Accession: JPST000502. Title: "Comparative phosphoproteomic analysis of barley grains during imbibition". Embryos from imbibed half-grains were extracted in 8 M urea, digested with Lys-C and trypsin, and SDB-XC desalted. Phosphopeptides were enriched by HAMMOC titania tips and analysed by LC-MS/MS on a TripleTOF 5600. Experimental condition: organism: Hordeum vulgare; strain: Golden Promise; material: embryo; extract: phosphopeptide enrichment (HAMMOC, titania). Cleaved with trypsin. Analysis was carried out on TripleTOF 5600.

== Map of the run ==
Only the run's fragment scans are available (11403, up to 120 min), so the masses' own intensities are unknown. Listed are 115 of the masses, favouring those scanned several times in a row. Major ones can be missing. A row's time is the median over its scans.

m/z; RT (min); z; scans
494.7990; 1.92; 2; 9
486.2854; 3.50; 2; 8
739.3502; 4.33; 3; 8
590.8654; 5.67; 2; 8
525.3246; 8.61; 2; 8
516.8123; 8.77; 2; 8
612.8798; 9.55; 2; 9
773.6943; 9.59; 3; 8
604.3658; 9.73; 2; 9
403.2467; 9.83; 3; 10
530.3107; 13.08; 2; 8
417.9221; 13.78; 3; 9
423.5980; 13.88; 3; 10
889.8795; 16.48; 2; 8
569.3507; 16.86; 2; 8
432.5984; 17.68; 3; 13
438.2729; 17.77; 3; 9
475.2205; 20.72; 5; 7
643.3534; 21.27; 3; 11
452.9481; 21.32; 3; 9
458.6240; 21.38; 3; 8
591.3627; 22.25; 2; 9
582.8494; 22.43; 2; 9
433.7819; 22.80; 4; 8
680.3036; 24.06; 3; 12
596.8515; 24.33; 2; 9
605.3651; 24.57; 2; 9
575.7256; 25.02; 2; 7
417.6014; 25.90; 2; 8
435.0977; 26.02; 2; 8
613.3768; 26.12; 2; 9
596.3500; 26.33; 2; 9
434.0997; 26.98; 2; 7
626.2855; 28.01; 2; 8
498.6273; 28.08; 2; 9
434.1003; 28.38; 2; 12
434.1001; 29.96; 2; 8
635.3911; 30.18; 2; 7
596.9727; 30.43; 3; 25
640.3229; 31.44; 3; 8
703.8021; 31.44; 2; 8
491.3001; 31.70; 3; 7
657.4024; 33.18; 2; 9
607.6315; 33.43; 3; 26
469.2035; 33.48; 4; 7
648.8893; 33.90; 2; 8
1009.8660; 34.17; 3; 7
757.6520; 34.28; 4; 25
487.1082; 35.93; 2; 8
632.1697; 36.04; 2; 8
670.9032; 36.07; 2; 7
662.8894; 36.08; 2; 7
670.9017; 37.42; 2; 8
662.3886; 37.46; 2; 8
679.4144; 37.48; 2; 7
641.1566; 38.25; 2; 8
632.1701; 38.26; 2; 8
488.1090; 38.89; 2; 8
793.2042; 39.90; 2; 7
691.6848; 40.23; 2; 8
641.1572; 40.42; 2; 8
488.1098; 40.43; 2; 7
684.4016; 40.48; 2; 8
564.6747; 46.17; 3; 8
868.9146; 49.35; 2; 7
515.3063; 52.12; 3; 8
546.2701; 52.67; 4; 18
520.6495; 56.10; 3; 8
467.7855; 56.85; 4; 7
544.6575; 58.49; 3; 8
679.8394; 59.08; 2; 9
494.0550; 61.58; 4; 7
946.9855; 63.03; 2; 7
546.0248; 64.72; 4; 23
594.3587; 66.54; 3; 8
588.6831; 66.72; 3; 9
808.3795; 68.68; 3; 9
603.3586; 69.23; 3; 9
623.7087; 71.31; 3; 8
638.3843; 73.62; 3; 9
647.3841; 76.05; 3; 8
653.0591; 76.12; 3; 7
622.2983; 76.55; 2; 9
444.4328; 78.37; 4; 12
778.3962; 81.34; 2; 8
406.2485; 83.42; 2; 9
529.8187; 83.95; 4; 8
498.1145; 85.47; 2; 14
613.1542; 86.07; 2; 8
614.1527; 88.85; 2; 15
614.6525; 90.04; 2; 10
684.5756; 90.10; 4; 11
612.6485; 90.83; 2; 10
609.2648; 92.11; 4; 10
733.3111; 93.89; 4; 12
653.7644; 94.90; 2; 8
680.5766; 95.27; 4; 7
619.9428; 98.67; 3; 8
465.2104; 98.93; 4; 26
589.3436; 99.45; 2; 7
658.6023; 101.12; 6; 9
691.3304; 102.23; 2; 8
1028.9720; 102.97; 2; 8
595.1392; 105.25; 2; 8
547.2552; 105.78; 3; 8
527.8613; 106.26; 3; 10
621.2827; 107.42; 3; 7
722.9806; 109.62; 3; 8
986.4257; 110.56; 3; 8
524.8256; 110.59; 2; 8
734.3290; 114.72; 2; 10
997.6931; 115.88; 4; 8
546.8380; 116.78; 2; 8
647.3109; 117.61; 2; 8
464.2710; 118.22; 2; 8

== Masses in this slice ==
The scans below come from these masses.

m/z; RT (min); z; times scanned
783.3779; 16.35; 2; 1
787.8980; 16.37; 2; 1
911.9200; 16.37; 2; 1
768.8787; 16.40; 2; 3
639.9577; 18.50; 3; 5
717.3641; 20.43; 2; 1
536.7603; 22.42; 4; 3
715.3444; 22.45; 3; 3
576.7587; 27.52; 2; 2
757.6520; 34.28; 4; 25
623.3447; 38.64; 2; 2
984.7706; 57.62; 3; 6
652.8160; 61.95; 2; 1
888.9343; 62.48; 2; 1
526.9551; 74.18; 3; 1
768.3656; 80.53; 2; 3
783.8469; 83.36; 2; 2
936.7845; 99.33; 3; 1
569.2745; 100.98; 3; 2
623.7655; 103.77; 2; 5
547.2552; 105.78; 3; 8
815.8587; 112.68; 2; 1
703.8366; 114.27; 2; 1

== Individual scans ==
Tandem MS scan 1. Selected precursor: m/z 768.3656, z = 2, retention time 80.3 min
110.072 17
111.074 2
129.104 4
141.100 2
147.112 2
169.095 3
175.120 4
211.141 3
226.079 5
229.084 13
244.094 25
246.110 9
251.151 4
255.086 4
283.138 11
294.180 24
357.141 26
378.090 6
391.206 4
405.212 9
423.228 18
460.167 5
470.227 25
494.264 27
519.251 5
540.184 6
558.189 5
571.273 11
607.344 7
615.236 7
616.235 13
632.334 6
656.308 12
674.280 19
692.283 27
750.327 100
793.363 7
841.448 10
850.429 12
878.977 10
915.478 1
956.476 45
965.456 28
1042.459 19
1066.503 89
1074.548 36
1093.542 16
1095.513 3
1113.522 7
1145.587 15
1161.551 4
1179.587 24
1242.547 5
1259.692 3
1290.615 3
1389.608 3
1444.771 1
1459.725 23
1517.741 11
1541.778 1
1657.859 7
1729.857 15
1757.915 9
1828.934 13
Annotated peaks: 147.112 = y1, 229.084 = b2, 294.180 = y2, 357.141 = b3, 405.212 = y3-H2O, 423.228 = y3, 460.167 = int. TDDQ, 470.227 = b4, 494.264 = y4, 571.273 = b5, 607.344 = y5, 850.429 = y7, 965.456 = y8, 1042.459 = b9, 1066.503 = y9, 1179.587 = y10, 1242.547 = b11, 1290.615 = y11-NH3, 1389.608 = b12
Assignment: [Acetyl]-ADQLTDDQIAEFK, 99%

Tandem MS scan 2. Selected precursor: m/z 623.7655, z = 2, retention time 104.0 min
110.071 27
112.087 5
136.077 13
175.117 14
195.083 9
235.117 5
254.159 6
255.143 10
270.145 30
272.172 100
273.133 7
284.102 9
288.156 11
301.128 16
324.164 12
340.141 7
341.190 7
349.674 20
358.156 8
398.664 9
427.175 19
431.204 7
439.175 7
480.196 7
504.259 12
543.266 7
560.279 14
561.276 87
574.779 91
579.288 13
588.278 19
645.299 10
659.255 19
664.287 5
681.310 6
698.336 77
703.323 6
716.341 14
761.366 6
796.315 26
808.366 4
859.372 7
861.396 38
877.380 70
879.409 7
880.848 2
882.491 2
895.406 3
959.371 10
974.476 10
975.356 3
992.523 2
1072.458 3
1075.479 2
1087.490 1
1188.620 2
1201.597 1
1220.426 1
Annotated peaks: 110.071 = imm H, 112.087 = imm R-NH3, 136.077 = imm Y, 175.117 = y1, 254.159 = y2-H2O, 255.143 = y2-NH3, 270.145 = b3-H2O, 272.172 = y2, 273.133 = int. YH-CO, 288.156 = b3, 301.128 = int. YH, 341.190 = y3-H3PO4, 349.674 = y6-H3PO4²⁺, 398.664 = y6²⁺, 431.204 = y7-H3PO4²⁺, 439.175 = y3, 480.196 = y7²⁺, 504.259 = y4-H3PO4, 561.276 = y5-H3PO4, 574.779 = p-H3PO4²⁺, 588.278 = b5, 645.299 = b6, 659.255 = y5, 698.336 = y6-H3PO4, 796.315 = y6, 808.366 = b7, 861.396 = y7-H3PO4, 877.380 = b8-H3PO4, 959.371 = y7, 974.476 = y8-H3PO4, 975.356 = b8, 1072.458 = y8
Assignment: SSLYHGYS[Phospho]PR, 99%

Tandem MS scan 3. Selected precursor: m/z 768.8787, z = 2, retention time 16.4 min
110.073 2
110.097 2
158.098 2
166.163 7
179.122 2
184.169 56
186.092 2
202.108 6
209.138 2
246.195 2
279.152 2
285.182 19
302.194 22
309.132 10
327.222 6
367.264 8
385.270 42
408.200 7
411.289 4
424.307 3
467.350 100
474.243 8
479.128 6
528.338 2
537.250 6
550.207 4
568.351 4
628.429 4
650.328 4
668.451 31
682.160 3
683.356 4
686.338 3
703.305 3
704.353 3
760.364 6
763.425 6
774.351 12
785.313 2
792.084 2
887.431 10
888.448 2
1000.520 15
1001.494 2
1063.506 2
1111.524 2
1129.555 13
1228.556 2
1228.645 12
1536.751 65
Annotated peaks: 110.073 = imm H, 309.132 = b3, 408.200 = b4, 474.243 = y4, 537.250 = b5, 650.328 = b6, 683.356 = y12²⁺, 703.305 = y6, 760.364 = p-NH3²⁺, 763.425 = b7, 774.351 = y7, 887.431 = y8, 1000.520 = y9, 1063.506 = b10, 1129.555 = y10, 1228.645 = y11, 1536.751 = p
Assignment: NGHVEIIANDQGNR, 99%

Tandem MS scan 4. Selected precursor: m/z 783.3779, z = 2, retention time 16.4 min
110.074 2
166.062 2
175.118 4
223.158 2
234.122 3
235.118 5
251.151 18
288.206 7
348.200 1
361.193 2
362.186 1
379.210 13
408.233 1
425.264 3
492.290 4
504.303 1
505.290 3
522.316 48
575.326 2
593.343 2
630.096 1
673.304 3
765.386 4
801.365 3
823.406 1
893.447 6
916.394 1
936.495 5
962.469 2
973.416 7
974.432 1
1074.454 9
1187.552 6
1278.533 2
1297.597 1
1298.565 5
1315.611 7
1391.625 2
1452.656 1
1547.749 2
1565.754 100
Annotated peaks: 110.074 = imm H, 175.118 = y1, 223.158 = a2, 235.118 = int. PH, 251.151 = b2, 288.206 = y2, 348.200 = int. PHL, 361.193 = b3-H2O, 362.186 = b3-NH3, 379.210 = b3, 408.233 = y3-NH3, 425.264 = y3, 492.290 = b4, 504.303 = y4-H2O, 505.290 = y4-NH3, 522.316 = y4, 575.326 = b5-H2O, 593.343 = b5, 673.304 = y5, 765.386 = b7, 801.365 = y6, 893.447 = b8, 916.394 = y7, 973.416 = y8, 1074.454 = y9, 1187.552 = y10, 1278.533 = b11, 1297.597 = y11-H2O, 1298.565 = y11-NH3, 1315.611 = y11, 1391.625 = b12, 1452.656 = y12, 1565.754 = p
Assignment: LHQITGDQC[Trioxidation]PHLR, 90%

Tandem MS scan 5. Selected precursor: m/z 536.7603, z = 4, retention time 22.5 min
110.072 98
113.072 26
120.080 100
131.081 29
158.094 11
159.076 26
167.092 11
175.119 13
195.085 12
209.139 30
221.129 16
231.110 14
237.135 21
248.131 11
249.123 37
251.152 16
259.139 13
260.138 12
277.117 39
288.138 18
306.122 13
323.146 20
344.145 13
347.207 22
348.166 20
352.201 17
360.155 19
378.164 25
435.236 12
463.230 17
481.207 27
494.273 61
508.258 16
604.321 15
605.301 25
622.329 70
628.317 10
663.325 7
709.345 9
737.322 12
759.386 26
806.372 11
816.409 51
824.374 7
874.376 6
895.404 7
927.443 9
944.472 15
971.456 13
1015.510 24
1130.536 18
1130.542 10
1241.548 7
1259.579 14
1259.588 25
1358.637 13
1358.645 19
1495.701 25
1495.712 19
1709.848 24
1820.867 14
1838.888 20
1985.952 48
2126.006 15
Annotated peaks: 110.072 = imm H, 120.080 = imm F, 131.081 = a2, 158.094 = y1-NH3, 159.076 = b2, 175.119 = y1, 209.139 = int. HV-CO, 221.129 = int. TF-CO, 237.135 = int. HV, 249.123 = int. TF, 251.152 = int. IH, 259.139 = y2-NH3, 277.117 = int. FE, 288.138 = b3-H2O, 323.146 = int. QGH, 344.145 = int. VED, 347.207 = y3, 352.201 = int. TIH, 360.155 = int. TFE-H2O, 378.164 = int. TFE, 481.207 = int. HVED, 494.273 = y4, 508.258 = y9²⁺, 604.321 = y5-H2O, 605.301 = y5-NH3, 622.329 = y5, 759.386 = y6, 816.409 = y7, 927.443 = y8-NH3, 944.472 = y8, 1015.510 = y9, 1130.536 = y10, 1259.579 = y11, 1358.645 = y12, 1495.701 = y13, 1709.848 = y15, 1820.867 = y16-H2O, 1838.888 = y16, 1985.952 = y17
Assignment: GTFETIHVEDAQGHQFATR, 99%

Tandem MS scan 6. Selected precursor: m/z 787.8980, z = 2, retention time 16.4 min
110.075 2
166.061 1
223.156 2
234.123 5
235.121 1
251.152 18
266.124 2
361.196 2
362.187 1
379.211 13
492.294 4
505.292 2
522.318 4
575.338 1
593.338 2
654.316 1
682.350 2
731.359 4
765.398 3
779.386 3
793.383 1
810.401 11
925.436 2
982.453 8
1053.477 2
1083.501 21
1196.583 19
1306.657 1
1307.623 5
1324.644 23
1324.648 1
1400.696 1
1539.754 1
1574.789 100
Relative to scan 4, the neutral mass is about 9.04 Da heavier. Recurring here: scan 4's b2, b3, b4, b5, b7 and y4. Moved by the same mass: that scan's b12 to 1400.696, y5 to 682.350, y6 to 810.401, y7 to 925.436, y8 to 982.453.
Annotated peaks: 223.156 = a2, 235.121 = int. PH, 251.152 = b2, 266.124 = int. HQ, 361.196 = b3-H2O, 362.187 = b3-NH3, 379.211 = b3, 492.294 = b4, 505.292 = y4-NH3, 522.318 = y4, 575.338 = b5-H2O, 593.338 = b5, 654.316 = y11-NH3²⁺, 682.350 = y5, 731.359 = y12²⁺, 765.398 = b7, 779.386 = p-NH3²⁺, 793.383 = y6-NH3, 810.401 = y6, 925.436 = y7, 982.453 = y8, 1053.477 = b9, 1083.501 = y9, 1196.583 = y10, 1306.657 = y11-H2O, 1307.623 = y11-NH3, 1324.644 = y11, 1400.696 = b12, 1574.789 = p
Assignment: LHQITGDQC[Carbamidomethyl]PHLR, 99%

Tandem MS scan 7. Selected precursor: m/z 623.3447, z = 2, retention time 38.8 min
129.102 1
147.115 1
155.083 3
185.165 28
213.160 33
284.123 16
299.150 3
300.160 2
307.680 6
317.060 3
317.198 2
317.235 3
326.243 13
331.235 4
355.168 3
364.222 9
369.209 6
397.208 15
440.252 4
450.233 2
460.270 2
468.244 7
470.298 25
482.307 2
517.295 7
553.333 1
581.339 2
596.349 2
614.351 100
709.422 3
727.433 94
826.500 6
Annotated peaks: 129.102 = y1-H2O, 147.115 = y1, 284.123 = int. PGE, 307.680 = y6²⁺, 331.235 = y3, 397.208 = int. PGEI, 440.252 = b4-CH4SO, 460.270 = y4, 468.244 = int. PGEIA, 517.295 = y5, 596.349 = y6-H2O, 614.351 = y6
Assignment: KDM[Oxidation]IKPGEIAK, 50% or something unlisted, 50%

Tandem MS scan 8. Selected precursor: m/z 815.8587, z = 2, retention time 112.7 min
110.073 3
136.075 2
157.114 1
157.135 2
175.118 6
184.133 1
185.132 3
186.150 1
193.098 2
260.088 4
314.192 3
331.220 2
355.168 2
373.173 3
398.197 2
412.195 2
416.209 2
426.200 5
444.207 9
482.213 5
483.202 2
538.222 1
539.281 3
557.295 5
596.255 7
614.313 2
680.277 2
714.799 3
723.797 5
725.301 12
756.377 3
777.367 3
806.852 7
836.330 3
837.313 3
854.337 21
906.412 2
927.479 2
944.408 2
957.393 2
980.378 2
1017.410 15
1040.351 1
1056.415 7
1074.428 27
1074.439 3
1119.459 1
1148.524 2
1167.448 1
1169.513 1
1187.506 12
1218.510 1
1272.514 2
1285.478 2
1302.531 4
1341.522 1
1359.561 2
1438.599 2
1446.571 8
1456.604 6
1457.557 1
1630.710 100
Annotated peaks: 136.075 = imm Y, 157.135 = a2, 175.118 = y1, 185.132 = b2, 260.088 = int. SGD, 314.192 = y2-NH3, 331.220 = y2, 373.173 = int. LSGD, 416.209 = a5, 426.200 = b5-H2O, 444.207 = b5, 482.213 = y3, 539.281 = b6-H2O, 557.295 = b6, 596.255 = y4, 614.313 = b7, 680.277 = y11²⁺, 714.799 = y12-H2O²⁺, 723.797 = y12²⁺, 725.301 = y5, 777.367 = b8, 806.852 = p-H2O²⁺, 836.330 = y6-H2O, 837.313 = y6-NH3, 854.337 = y6, 906.412 = b9, 1017.410 = y7, 1056.415 = y8-H2O, 1074.428 = y8, 1169.513 = y9-H2O, 1187.506 = y9, 1302.531 = y10, 1341.522 = y11-H2O, 1359.561 = y11, 1438.599 = b13-H2O, 1446.571 = y12, 1456.604 = b13, 1630.710 = p
Assignment: ALSGDLGYEENC[Trioxidation]RR, 90%

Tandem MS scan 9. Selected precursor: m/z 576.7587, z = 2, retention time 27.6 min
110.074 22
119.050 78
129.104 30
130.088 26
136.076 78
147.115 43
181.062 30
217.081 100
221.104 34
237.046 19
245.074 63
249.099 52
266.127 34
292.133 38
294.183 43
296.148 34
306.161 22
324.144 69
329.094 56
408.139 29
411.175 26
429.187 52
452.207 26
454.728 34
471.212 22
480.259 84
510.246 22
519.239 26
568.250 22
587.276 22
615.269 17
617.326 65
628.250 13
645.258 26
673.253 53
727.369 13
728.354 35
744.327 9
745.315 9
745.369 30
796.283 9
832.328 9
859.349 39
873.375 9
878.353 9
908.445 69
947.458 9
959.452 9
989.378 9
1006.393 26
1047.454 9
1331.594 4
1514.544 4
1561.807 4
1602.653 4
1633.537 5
Annotated peaks: 110.074 = imm H, 130.088 = y1-NH3, 136.076 = imm Y, 147.115 = y1, 217.081 = a2, 245.074 = b2, 266.127 = int. QH, 294.183 = y2, 296.148 = int. HW-CO, 324.144 = int. HW, 408.139 = b3, 429.187 = int. YQH, 454.728 = y6²⁺, 471.212 = int. HWF, 480.259 = y3, 510.246 = y7-H2O²⁺, 519.239 = y7²⁺, 568.250 = p-NH3²⁺, 615.269 = int. YQHW, 617.326 = y4, 645.258 = a5, 673.253 = b5, 728.354 = y5-NH3, 745.369 = y5, 859.349 = b6, 908.445 = y6, 989.378 = b7-NH3, 1006.393 = b7
Assignment: DEYQHWFK, 99%

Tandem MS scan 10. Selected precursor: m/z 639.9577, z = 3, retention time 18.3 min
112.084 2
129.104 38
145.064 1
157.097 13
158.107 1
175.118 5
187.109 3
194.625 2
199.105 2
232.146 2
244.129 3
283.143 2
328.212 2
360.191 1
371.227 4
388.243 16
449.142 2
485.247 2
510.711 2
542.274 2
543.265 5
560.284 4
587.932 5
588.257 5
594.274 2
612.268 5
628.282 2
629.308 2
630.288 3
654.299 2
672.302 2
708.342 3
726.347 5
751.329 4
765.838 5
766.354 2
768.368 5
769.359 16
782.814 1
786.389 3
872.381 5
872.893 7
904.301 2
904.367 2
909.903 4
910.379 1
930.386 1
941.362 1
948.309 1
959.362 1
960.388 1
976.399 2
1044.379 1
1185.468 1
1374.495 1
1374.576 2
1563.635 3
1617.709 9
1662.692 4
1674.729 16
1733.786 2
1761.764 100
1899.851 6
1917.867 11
Annotated peaks: 129.104 = y1-H2O, 485.247 = b4, 542.274 = b5, 629.308 = b6, 766.354 = y13²⁺
Assignment: KPC[Carbamidomethyl]VGSLC[Carbamidomethyl]YDLSNM[Oxidation]EK selected as M+1, 55% or something unlisted, 45%

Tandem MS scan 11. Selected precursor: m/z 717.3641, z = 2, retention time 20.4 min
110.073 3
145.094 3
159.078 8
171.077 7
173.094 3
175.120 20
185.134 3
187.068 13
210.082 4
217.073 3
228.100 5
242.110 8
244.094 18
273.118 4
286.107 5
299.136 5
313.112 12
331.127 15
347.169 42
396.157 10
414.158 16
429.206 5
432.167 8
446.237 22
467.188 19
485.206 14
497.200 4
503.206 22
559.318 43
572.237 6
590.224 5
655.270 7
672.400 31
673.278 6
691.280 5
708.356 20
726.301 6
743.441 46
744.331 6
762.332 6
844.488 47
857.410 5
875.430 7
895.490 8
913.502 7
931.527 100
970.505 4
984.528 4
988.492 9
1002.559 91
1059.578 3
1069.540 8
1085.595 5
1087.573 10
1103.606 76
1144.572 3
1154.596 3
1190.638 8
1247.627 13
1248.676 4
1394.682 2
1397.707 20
Annotated peaks: 159.078 = a2, 173.094 = int. TA, 175.120 = y1, 187.068 = b2, 244.094 = b3, 273.118 = y2-NH3, 313.112 = b4-H2O, 331.127 = b4, 347.169 = y3, 414.158 = b5-H2O, 429.206 = y4-NH3, 432.167 = b5, 446.237 = y4, 485.206 = b6-H2O, 503.206 = b6, 559.318 = y5, 572.237 = b7-H2O, 672.400 = y6, 673.278 = b8-H2O, 691.280 = b8, 708.356 = p-H2O²⁺, 743.441 = y7, 744.331 = b9-H2O, 762.332 = b9, 844.488 = y8, 857.410 = b10-H2O, 913.502 = y9-H2O, 931.527 = y9, 984.528 = y10-H2O, 988.492 = b11, 1002.559 = y10, 1069.540 = b12-H2O, 1085.595 = y11-H2O, 1087.573 = b12, 1103.606 = y11, 1144.572 = b13, 1190.638 = y12
Assignment: DAGSTASTAILVGDR, 99%

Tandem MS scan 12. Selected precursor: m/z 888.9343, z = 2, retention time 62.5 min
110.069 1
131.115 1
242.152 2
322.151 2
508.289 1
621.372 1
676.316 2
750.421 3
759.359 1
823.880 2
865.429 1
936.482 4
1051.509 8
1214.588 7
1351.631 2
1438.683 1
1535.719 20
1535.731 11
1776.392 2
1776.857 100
Annotated peaks: 110.069 = imm H, 242.152 = b2, 322.151 = int. PSH, 508.289 = y4, 621.372 = y5, 676.316 = y11²⁺, 750.421 = y6, 759.359 = y13-H2O²⁺, 823.880 = y14-NH3²⁺, 865.429 = y7, 936.482 = y8, 1051.509 = y9, 1214.588 = y10, 1351.631 = y11, 1438.683 = y12, 1535.719 = y13, 1776.857 = p
Assignment: LQPSHYDADEIAYVR, 99%

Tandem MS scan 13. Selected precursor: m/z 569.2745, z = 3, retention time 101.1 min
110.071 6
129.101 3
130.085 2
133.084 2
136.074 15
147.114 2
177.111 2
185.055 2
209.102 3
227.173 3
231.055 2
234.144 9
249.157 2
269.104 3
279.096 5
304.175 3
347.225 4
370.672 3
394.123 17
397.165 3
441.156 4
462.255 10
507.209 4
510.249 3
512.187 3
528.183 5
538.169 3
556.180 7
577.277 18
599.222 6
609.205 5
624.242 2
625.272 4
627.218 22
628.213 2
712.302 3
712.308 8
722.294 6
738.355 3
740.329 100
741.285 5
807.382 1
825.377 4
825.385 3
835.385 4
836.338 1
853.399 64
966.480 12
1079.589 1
Annotated peaks: 110.071 = imm H, 129.101 = y1-H2O, 130.085 = y1-NH3, 136.074 = imm Y, 147.114 = y1, 209.102 = int. HA, 227.173 = int. LI, 234.144 = y2, 269.104 = int. MH, 279.096 = int. YD, 347.225 = y3, 370.672 = y6²⁺, 394.123 = int. YDD, 397.165 = int. GMHA, 441.156 = int. N[Deamidated]GMH, 462.255 = y4, 507.209 = int. IYDD, 528.183 = a5, 538.169 = b5-H2O, 556.180 = b5, 577.277 = y5, 599.222 = a6, 609.205 = b6-H2O, 627.218 = b6, 722.294 = b7-H2O, 825.385 = a8, 835.385 = b8-H2O, 853.399 = b8, 966.480 = b9, 1079.589 = y9
Assignment: DN[Deamidated]GMHALIIYDDLSK, 95%

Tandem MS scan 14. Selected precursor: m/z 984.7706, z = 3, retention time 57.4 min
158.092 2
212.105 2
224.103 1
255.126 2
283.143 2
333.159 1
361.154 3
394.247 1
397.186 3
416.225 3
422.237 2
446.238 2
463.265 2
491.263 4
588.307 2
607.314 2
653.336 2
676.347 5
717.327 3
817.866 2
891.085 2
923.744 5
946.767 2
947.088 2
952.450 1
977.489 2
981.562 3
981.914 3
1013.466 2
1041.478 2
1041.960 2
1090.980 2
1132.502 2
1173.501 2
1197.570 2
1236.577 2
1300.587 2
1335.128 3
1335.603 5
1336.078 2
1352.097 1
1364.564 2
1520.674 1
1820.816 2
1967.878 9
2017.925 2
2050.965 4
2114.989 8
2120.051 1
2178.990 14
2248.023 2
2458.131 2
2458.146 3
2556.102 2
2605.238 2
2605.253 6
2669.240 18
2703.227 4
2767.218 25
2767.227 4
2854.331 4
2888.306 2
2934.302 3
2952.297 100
Annotated peaks: 158.092 = a2, 212.105 = int. PGG, 283.143 = b3, 397.186 = b5, 416.225 = y4, 422.237 = int. PGGPL, 607.314 = b7, 653.336 = y7-CH4SO, 676.347 = b8-H3PO4, 717.327 = y7, 817.866 = y16²⁺, 1041.478 = y21²⁺, 1132.502 = b12, 1173.501 = y23²⁺, 1300.587 = b14-H2O, 1335.128 = y28-H3PO4²⁺, 1335.603 = y27²⁺, 1364.564 = y14, 1520.674 = y15, 1820.816 = y18, 1967.878 = y19, 2017.925 = y21-CH4SO, 2114.989 = y22-CH4SO, 2178.990 = y22, 2248.023 = y23-H3PO4, 2458.146 = y25-H3PO4, 2556.102 = y25, 2669.240 = y28-H3PO4, 2703.227 = y28-CH4SO, 2767.218 = y28, 2952.297 = p
Assignment: NAPGGPLS[Phospho]PGGFSVNRPGTGGMM[Oxidation]PGM[Oxidation]PGSR, 45% or NAPGGPLS[Phospho]PGGFSVNRPGTGGM[Oxidation]MPGM[Oxidation]PGSR, 40% or something unlisted, 15%
Same sequence; the site is what is uncertain.

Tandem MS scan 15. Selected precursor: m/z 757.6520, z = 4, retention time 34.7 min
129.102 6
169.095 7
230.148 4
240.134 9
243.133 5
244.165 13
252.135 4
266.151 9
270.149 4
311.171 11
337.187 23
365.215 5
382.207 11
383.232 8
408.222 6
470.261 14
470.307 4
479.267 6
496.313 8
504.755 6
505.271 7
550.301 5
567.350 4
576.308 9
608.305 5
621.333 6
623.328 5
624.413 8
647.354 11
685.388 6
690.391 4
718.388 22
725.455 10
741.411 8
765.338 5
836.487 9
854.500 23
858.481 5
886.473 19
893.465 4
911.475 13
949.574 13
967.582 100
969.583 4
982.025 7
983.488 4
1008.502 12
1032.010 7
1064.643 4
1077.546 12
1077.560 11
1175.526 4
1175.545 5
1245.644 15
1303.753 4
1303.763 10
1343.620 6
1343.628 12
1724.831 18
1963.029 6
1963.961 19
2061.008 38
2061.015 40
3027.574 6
Annotated peaks: 129.102 = y1-H2O, 169.095 = int. PA, 230.148 = int. TK, 240.134 = int. PAA, 243.133 = b2, 244.165 = y2, 266.151 = int. PPA, 311.171 = int. AAPA, 337.187 = int. PPAA, 382.207 = int. PAAAA, 383.232 = int. PATL, 408.222 = int. PAAPA, 470.261 = y4, 496.313 = int. PATLL, 623.328 = b6-NH3, 685.388 = y6, 741.411 = b7, 836.487 = b8-H2O, 854.500 = b8, 893.465 = y8-H2O, 911.475 = y8, 949.574 = b9-H2O, 967.582 = b9, 982.025 = y21-H3PO4²⁺, 1064.643 = b10, 1077.560 = y10-H3PO4, 1175.526 = y10, 1245.644 = y12-H3PO4, 1303.763 = b13, 1343.628 = y12, 1724.831 = y17, 1963.029 = y21-H3PO4, 1963.961 = y20, 2061.008 = y21, 3027.574 = p
Assignment: LETKPATLLPPAAPAAAAPAPS[Phospho]PESKPEPK, 90%

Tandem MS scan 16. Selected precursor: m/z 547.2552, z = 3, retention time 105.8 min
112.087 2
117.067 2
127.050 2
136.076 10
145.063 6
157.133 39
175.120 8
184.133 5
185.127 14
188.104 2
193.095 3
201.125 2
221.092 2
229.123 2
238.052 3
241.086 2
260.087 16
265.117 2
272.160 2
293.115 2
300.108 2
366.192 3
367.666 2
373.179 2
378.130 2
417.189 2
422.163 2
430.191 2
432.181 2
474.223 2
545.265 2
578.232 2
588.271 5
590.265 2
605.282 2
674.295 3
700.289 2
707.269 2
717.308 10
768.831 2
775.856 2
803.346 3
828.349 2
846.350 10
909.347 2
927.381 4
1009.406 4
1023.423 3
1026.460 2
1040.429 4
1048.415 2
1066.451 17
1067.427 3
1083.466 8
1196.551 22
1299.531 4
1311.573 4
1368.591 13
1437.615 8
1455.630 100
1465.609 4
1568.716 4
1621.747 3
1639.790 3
Against scan 8, the neutral mass is about 9.04 Da heavier. Recurring here: scan 8's b2 and y1. Shifted by that mass: that scan's y4 to 605.282, y7 to 1026.460, y8 to 1083.466, y9 to 1196.551, y10 to 1311.573.
Annotated peaks: 112.087 = imm R-NH3, 136.076 = imm Y, 157.133 = a2, 175.120 = y1, 185.127 = b2, 193.095 = int. GY-CO, 201.125 = int. LS, 221.092 = int. GY, 260.087 = int. SGD, 265.117 = int. YE-CO, 272.160 = b3, 293.115 = int. YE, 367.666 = y5²⁺, 474.223 = y3-NH3, 588.271 = y4-NH3, 590.265 = y9-NH3²⁺, 605.282 = y4, 717.308 = y5-NH3, 775.856 = y13-H2O²⁺, 846.350 = y6-NH3, 1009.406 = y7-NH3, 1026.460 = y7, 1066.451 = y8-NH3, 1083.466 = y8, 1196.551 = y9, 1311.573 = y10, 1368.591 = y11, 1437.615 = y12-H2O, 1455.630 = y12, 1465.609 = b13, 1568.716 = y13
Assignment: ALSGDLGYEENC[Carbamidomethyl]RR, 99%

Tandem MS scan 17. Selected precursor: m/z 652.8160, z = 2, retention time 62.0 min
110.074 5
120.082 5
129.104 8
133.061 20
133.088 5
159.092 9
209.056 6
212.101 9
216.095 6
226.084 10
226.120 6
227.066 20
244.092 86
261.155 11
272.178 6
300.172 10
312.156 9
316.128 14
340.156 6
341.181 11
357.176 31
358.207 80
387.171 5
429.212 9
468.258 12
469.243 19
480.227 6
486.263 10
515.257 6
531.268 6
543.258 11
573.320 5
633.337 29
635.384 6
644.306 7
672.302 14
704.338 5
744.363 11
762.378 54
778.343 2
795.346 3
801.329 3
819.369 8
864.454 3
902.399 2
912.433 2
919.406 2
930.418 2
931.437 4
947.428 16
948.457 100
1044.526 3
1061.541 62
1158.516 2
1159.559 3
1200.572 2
Annotated peaks: 120.082 = imm F, 129.104 = y1-H2O, 159.092 = imm W, 212.101 = int. PN, 216.095 = a2, 226.084 = b2-H2O, 226.120 = int. QP, 227.066 = b2-NH3, 244.092 = b2, 261.155 = y2, 272.178 = int. LW-CO, 300.172 = int. LW, 316.128 = int. WE, 340.156 = b3-NH3, 341.181 = y3-NH3, 357.176 = b3, 358.207 = y3, 429.212 = int. LWE, 468.258 = y4-H2O, 469.243 = y4-NH3, 486.263 = y4, 531.268 = y8²⁺, 543.258 = b4, 633.337 = y5, 644.306 = p-NH3²⁺, 672.302 = b5, 744.363 = y6-H2O, 762.378 = y6, 819.369 = b6, 931.437 = y7-NH3, 947.428 = b7, 948.457 = y7, 1044.526 = y8-NH3, 1061.541 = y8, 1158.516 = b9
Assignment: DQLWEFQPNK, 99%

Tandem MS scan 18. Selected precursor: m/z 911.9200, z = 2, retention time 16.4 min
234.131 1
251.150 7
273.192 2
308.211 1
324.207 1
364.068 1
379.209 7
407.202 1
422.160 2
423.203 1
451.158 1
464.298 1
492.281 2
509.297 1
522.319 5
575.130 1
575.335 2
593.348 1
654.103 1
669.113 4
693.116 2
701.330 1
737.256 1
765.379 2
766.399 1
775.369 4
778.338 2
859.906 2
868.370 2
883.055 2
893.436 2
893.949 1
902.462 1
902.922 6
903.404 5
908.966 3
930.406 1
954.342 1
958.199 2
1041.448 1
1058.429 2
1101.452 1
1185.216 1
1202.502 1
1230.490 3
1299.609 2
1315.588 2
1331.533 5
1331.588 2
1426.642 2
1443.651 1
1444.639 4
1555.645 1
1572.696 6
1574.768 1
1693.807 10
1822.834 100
Compared with scan 6, this peptide measures about 248.04 Da heavier. Shared peaks include that scan's b2, b3, b5 and y4. Shifted by that mass: scan 6's y5 to 930.406, y8 to 1230.490, y9 to 1331.533, y10 to 1444.639, y11 to 1572.696.
Annotated peaks: 251.150 = b2, 379.209 = b3, 522.319 = y4, 575.335 = b5-H2O, 593.348 = b5, 765.379 = b7, 778.338 = y11-NH3²⁺, 893.436 = b8, 902.922 = p-H2O²⁺, 903.404 = p-NH3²⁺, 930.406 = y5, 1230.490 = y8, 1331.533 = y9, 1426.642 = y10-H2O, 1444.639 = y10, 1555.645 = y11-NH3, 1572.696 = y11, 1822.834 = p
Assignment: LHQITGDQC[Glutathione]PHLR, 90%

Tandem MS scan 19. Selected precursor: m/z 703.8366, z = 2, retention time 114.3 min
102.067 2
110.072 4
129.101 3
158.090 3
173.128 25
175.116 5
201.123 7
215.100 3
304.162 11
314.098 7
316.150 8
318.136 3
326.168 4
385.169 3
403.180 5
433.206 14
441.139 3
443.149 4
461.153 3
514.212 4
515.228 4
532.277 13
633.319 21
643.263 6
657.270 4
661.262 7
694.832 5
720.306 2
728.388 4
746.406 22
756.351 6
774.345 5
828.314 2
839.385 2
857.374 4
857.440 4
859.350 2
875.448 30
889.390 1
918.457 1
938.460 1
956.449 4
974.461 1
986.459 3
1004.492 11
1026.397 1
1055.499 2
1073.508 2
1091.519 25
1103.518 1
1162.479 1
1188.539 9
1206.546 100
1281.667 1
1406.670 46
Annotated peaks: 158.090 = y1-NH3, 173.128 = a2, 175.116 = y1, 201.123 = b2, 304.162 = y2, 316.150 = b3, 385.169 = b4-H2O, 403.180 = b4, 433.206 = y3, 461.153 = int. DSEE, 514.212 = b5-H2O, 532.277 = y4, 633.319 = y5, 643.263 = b6-H2O, 661.262 = b6, 694.832 = p-H2O²⁺, 728.388 = y6-H2O, 746.406 = y6, 756.351 = b7-H2O, 774.345 = b7, 857.374 = b8-H2O, 857.440 = y7-H2O, 875.448 = y7, 956.449 = b9-H2O, 974.461 = b9, 986.459 = y8-H2O, 1004.492 = y8, 1073.508 = y9-H2O, 1091.519 = y9, 1103.518 = b10, 1188.539 = y10-H2O, 1206.546 = y10, 1406.670 = p
Assignment: TVDSEELTVEER, 99%

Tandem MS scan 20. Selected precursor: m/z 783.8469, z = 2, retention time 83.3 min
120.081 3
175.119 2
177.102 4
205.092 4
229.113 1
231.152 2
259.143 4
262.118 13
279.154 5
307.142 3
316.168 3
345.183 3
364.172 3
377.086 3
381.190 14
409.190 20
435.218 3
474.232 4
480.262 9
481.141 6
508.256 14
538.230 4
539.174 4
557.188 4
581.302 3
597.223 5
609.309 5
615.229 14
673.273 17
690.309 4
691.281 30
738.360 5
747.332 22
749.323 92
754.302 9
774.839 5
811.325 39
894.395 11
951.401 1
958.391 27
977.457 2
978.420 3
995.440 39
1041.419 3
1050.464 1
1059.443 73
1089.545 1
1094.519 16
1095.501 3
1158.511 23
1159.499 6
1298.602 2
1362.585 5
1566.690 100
Annotated peaks: 120.081 = imm F, 175.119 = y1, 177.102 = a2, 262.118 = b3, 381.190 = a4, 409.190 = b4, 474.232 = y4-CH4SO, 480.262 = a5, 508.256 = b5, 538.230 = y4, 609.309 = b6, 690.309 = y6-CH4SO, 738.360 = b7-H2O, 747.332 = y7-CH4SO, 754.302 = y6, 774.839 = p-H2O²⁺, 811.325 = y7, 894.395 = y8-CH4SO, 958.391 = y8, 995.440 = y9-CH4SO, 1041.419 = y9-H2O, 1059.443 = y9, 1094.519 = y10-CH4SO, 1158.511 = b11, 1298.602 = y12-CH4SO, 1362.585 = y12, 1566.690 = p
Assignment: GFGFVTFGSEESM[Oxidation]R, 99%

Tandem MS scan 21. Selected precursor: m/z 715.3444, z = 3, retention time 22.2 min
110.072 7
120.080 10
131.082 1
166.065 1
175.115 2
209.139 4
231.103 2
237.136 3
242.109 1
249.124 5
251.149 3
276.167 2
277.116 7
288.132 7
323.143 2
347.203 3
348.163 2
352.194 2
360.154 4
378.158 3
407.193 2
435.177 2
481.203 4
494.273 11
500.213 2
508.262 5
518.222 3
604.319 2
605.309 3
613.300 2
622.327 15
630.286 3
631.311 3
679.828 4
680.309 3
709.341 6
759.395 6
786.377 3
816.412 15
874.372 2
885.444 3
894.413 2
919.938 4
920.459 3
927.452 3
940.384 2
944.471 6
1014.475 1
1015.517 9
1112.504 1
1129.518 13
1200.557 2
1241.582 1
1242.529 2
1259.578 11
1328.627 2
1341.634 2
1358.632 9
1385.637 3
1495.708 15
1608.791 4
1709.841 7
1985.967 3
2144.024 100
The same neutral mass as scan 5, in a different charge state and at about the same time. Shared peaks include that scan's y8, y9, y9²⁺, y11, y12, y13, y15 and y17.
Annotated peaks: 110.072 = imm H, 120.080 = imm F, 131.082 = a2, 209.139 = int. HV-CO, 237.136 = int. HV, 249.124 = int. TF, 251.149 = int. IH, 276.167 = y2, 288.132 = b3-H2O, 347.203 = y3, 481.203 = int. HVED, 494.273 = y4, 508.262 = y9²⁺, 518.222 = b5-H2O, 604.319 = y5-H2O, 605.309 = y5-NH3, 622.327 = y5, 630.286 = y11²⁺, 631.311 = b6-H2O, 679.828 = y12²⁺, 709.341 = p-H2O³⁺, 759.395 = y6, 786.377 = b7, 816.412 = y7, 885.444 = b8, 919.938 = y16²⁺, 927.452 = y8-NH3, 944.471 = y8, 1014.475 = b9, 1015.517 = y9, 1129.518 = b10, 1200.557 = b11, 1241.582 = y11-H2O, 1259.578 = y11, 1328.627 = b12, 1341.634 = y12-NH3, 1358.632 = y12, 1385.637 = b13, 1495.708 = y13, 1608.791 = y14, 1709.841 = y15, 1985.967 = y17, 2144.024 = p
Assignment: GTFETIHVEDAQGHQFATR, 99%

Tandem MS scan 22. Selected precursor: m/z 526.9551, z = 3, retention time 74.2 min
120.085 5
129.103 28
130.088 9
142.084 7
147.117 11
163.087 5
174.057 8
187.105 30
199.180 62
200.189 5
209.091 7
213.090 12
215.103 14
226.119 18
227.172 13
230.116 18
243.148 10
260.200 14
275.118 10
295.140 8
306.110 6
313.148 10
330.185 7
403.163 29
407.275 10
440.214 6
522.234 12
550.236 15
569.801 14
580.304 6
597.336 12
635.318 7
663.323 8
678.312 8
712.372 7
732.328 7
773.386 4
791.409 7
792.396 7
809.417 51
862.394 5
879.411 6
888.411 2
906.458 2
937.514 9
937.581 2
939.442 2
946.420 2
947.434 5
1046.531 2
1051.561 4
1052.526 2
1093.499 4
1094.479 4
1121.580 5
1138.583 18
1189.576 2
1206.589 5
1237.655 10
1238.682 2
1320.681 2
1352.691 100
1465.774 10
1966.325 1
Annotated peaks: 129.103 = y1-H2O, 130.088 = y1-NH3, 199.180 = a2, 215.103 = int. DV, 227.172 = b2, 243.148 = int. NK, 260.200 = y2, 306.110 = int. DW[Trp->Kynurenin], 403.163 = int. PDW[Trp->Kynurenin], 569.801 = y9²⁺, 580.304 = y4-NH3, 597.336 = y4, 712.372 = y5, 791.409 = y6-H2O, 792.396 = y6-NH3, 809.417 = y6, 937.514 = y7, 1051.561 = y8, 1121.580 = y9-NH3, 1138.583 = y9, 1237.655 = y10, 1352.691 = y11, 1465.774 = y12
Assignment: LIDVSNKPDW[Trp->Kynurenin]FLK, 90%

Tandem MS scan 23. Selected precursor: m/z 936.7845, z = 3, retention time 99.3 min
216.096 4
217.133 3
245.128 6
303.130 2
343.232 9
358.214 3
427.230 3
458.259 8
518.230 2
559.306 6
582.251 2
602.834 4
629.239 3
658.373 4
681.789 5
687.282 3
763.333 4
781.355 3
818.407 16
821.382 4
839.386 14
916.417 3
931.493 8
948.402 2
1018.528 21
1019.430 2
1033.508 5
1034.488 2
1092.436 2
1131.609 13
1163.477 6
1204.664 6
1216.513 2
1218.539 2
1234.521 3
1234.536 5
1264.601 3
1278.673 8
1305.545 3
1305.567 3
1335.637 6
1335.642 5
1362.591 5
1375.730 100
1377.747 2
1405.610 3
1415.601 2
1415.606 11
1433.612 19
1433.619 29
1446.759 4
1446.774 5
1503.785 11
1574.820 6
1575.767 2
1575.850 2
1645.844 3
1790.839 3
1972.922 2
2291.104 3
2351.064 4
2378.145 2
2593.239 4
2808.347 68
Annotated peaks: 216.096 = b2, 217.133 = int. PF-CO, 245.128 = int. PF, 303.130 = b3, 343.232 = y3, 358.214 = int. PFL, 458.259 = y4, 559.306 = y5, 582.251 = b11²⁺, 658.373 = y6, 681.789 = b14²⁺, 818.407 = y7, 839.386 = b17²⁺, 931.493 = y8, 1018.528 = y9, 1092.436 = b10, 1131.609 = y10, 1163.477 = b11, 1216.513 = b12-H2O, 1234.521 = b12, 1264.601 = b14-H3PO4, 1278.673 = y11, 1305.567 = b13, 1335.642 = b15-H3PO4, 1362.591 = b14, 1375.730 = y12, 1405.610 = a15, 1415.606 = b15-H2O, 1433.619 = b15, 1446.759 = y13, 1503.785 = y14, 1574.820 = y15, 1645.844 = y16, 1790.839 = b18, 1972.922 = b20-H2O, 2351.064 = b23, 2378.145 = y23, 2593.239 = y25, 2808.347 = p
Assignment: SQSQS[Phospho]PRSPGAAAGAPFLSIC[Carbamidomethyl]VTDPVK, 55% or SQSQSPRS[Phospho]PGAAAGAPFLSIC[Carbamidomethyl]VTDPVK, 40%
Same sequence; the site is what is uncertain.

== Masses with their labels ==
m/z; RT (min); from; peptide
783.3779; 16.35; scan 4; LHQITGDQC[Trioxidation]PHLR
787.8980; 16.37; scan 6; LHQITGDQC[Carbamidomethyl]PHLR
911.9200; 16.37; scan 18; LHQITGDQC[Glutathione]PHLR
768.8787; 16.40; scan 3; NGHVEIIANDQGNR
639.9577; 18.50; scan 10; KPC[Carbamidomethyl]VGSLC[Carbamidomethyl]YDLSNM[Oxidation]EK selected as M+1 (uncertain)
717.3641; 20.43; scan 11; DAGSTASTAILVGDR
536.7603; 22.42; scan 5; GTFETIHVEDAQGHQFATR
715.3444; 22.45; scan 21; GTFETIHVEDAQGHQFATR
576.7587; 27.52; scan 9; DEYQHWFK
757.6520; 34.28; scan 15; LETKPATLLPPAAPAAAAPAPS[Phospho]PESKPEPK
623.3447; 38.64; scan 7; KDM[Oxidation]IKPGEIAK (uncertain)
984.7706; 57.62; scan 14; NAPGGPLS[Phospho]PGGFSVNRPGTGGMM[Oxidation]PGM[Oxidation]PGSR (site uncertain)
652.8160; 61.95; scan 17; DQLWEFQPNK
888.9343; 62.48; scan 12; LQPSHYDADEIAYVR
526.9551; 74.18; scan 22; LIDVSNKPDW[Trp->Kynurenin]FLK
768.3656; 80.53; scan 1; [Acetyl]-ADQLTDDQIAEFK
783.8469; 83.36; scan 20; GFGFVTFGSEESM[Oxidation]R
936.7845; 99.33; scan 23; SQSQS[Phospho]PRSPGAAAGAPFLSIC[Carbamidomethyl]VTDPVK (site uncertain)
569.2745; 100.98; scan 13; DN[Deamidated]GMHALIIYDDLSK
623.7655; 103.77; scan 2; SSLYHGYS[Phospho]PR
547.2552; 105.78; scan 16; ALSGDLGYEENC[Carbamidomethyl]RR
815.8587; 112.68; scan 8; ALSGDLGYEENC[Trioxidation]RR
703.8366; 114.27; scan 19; TVDSEELTVEER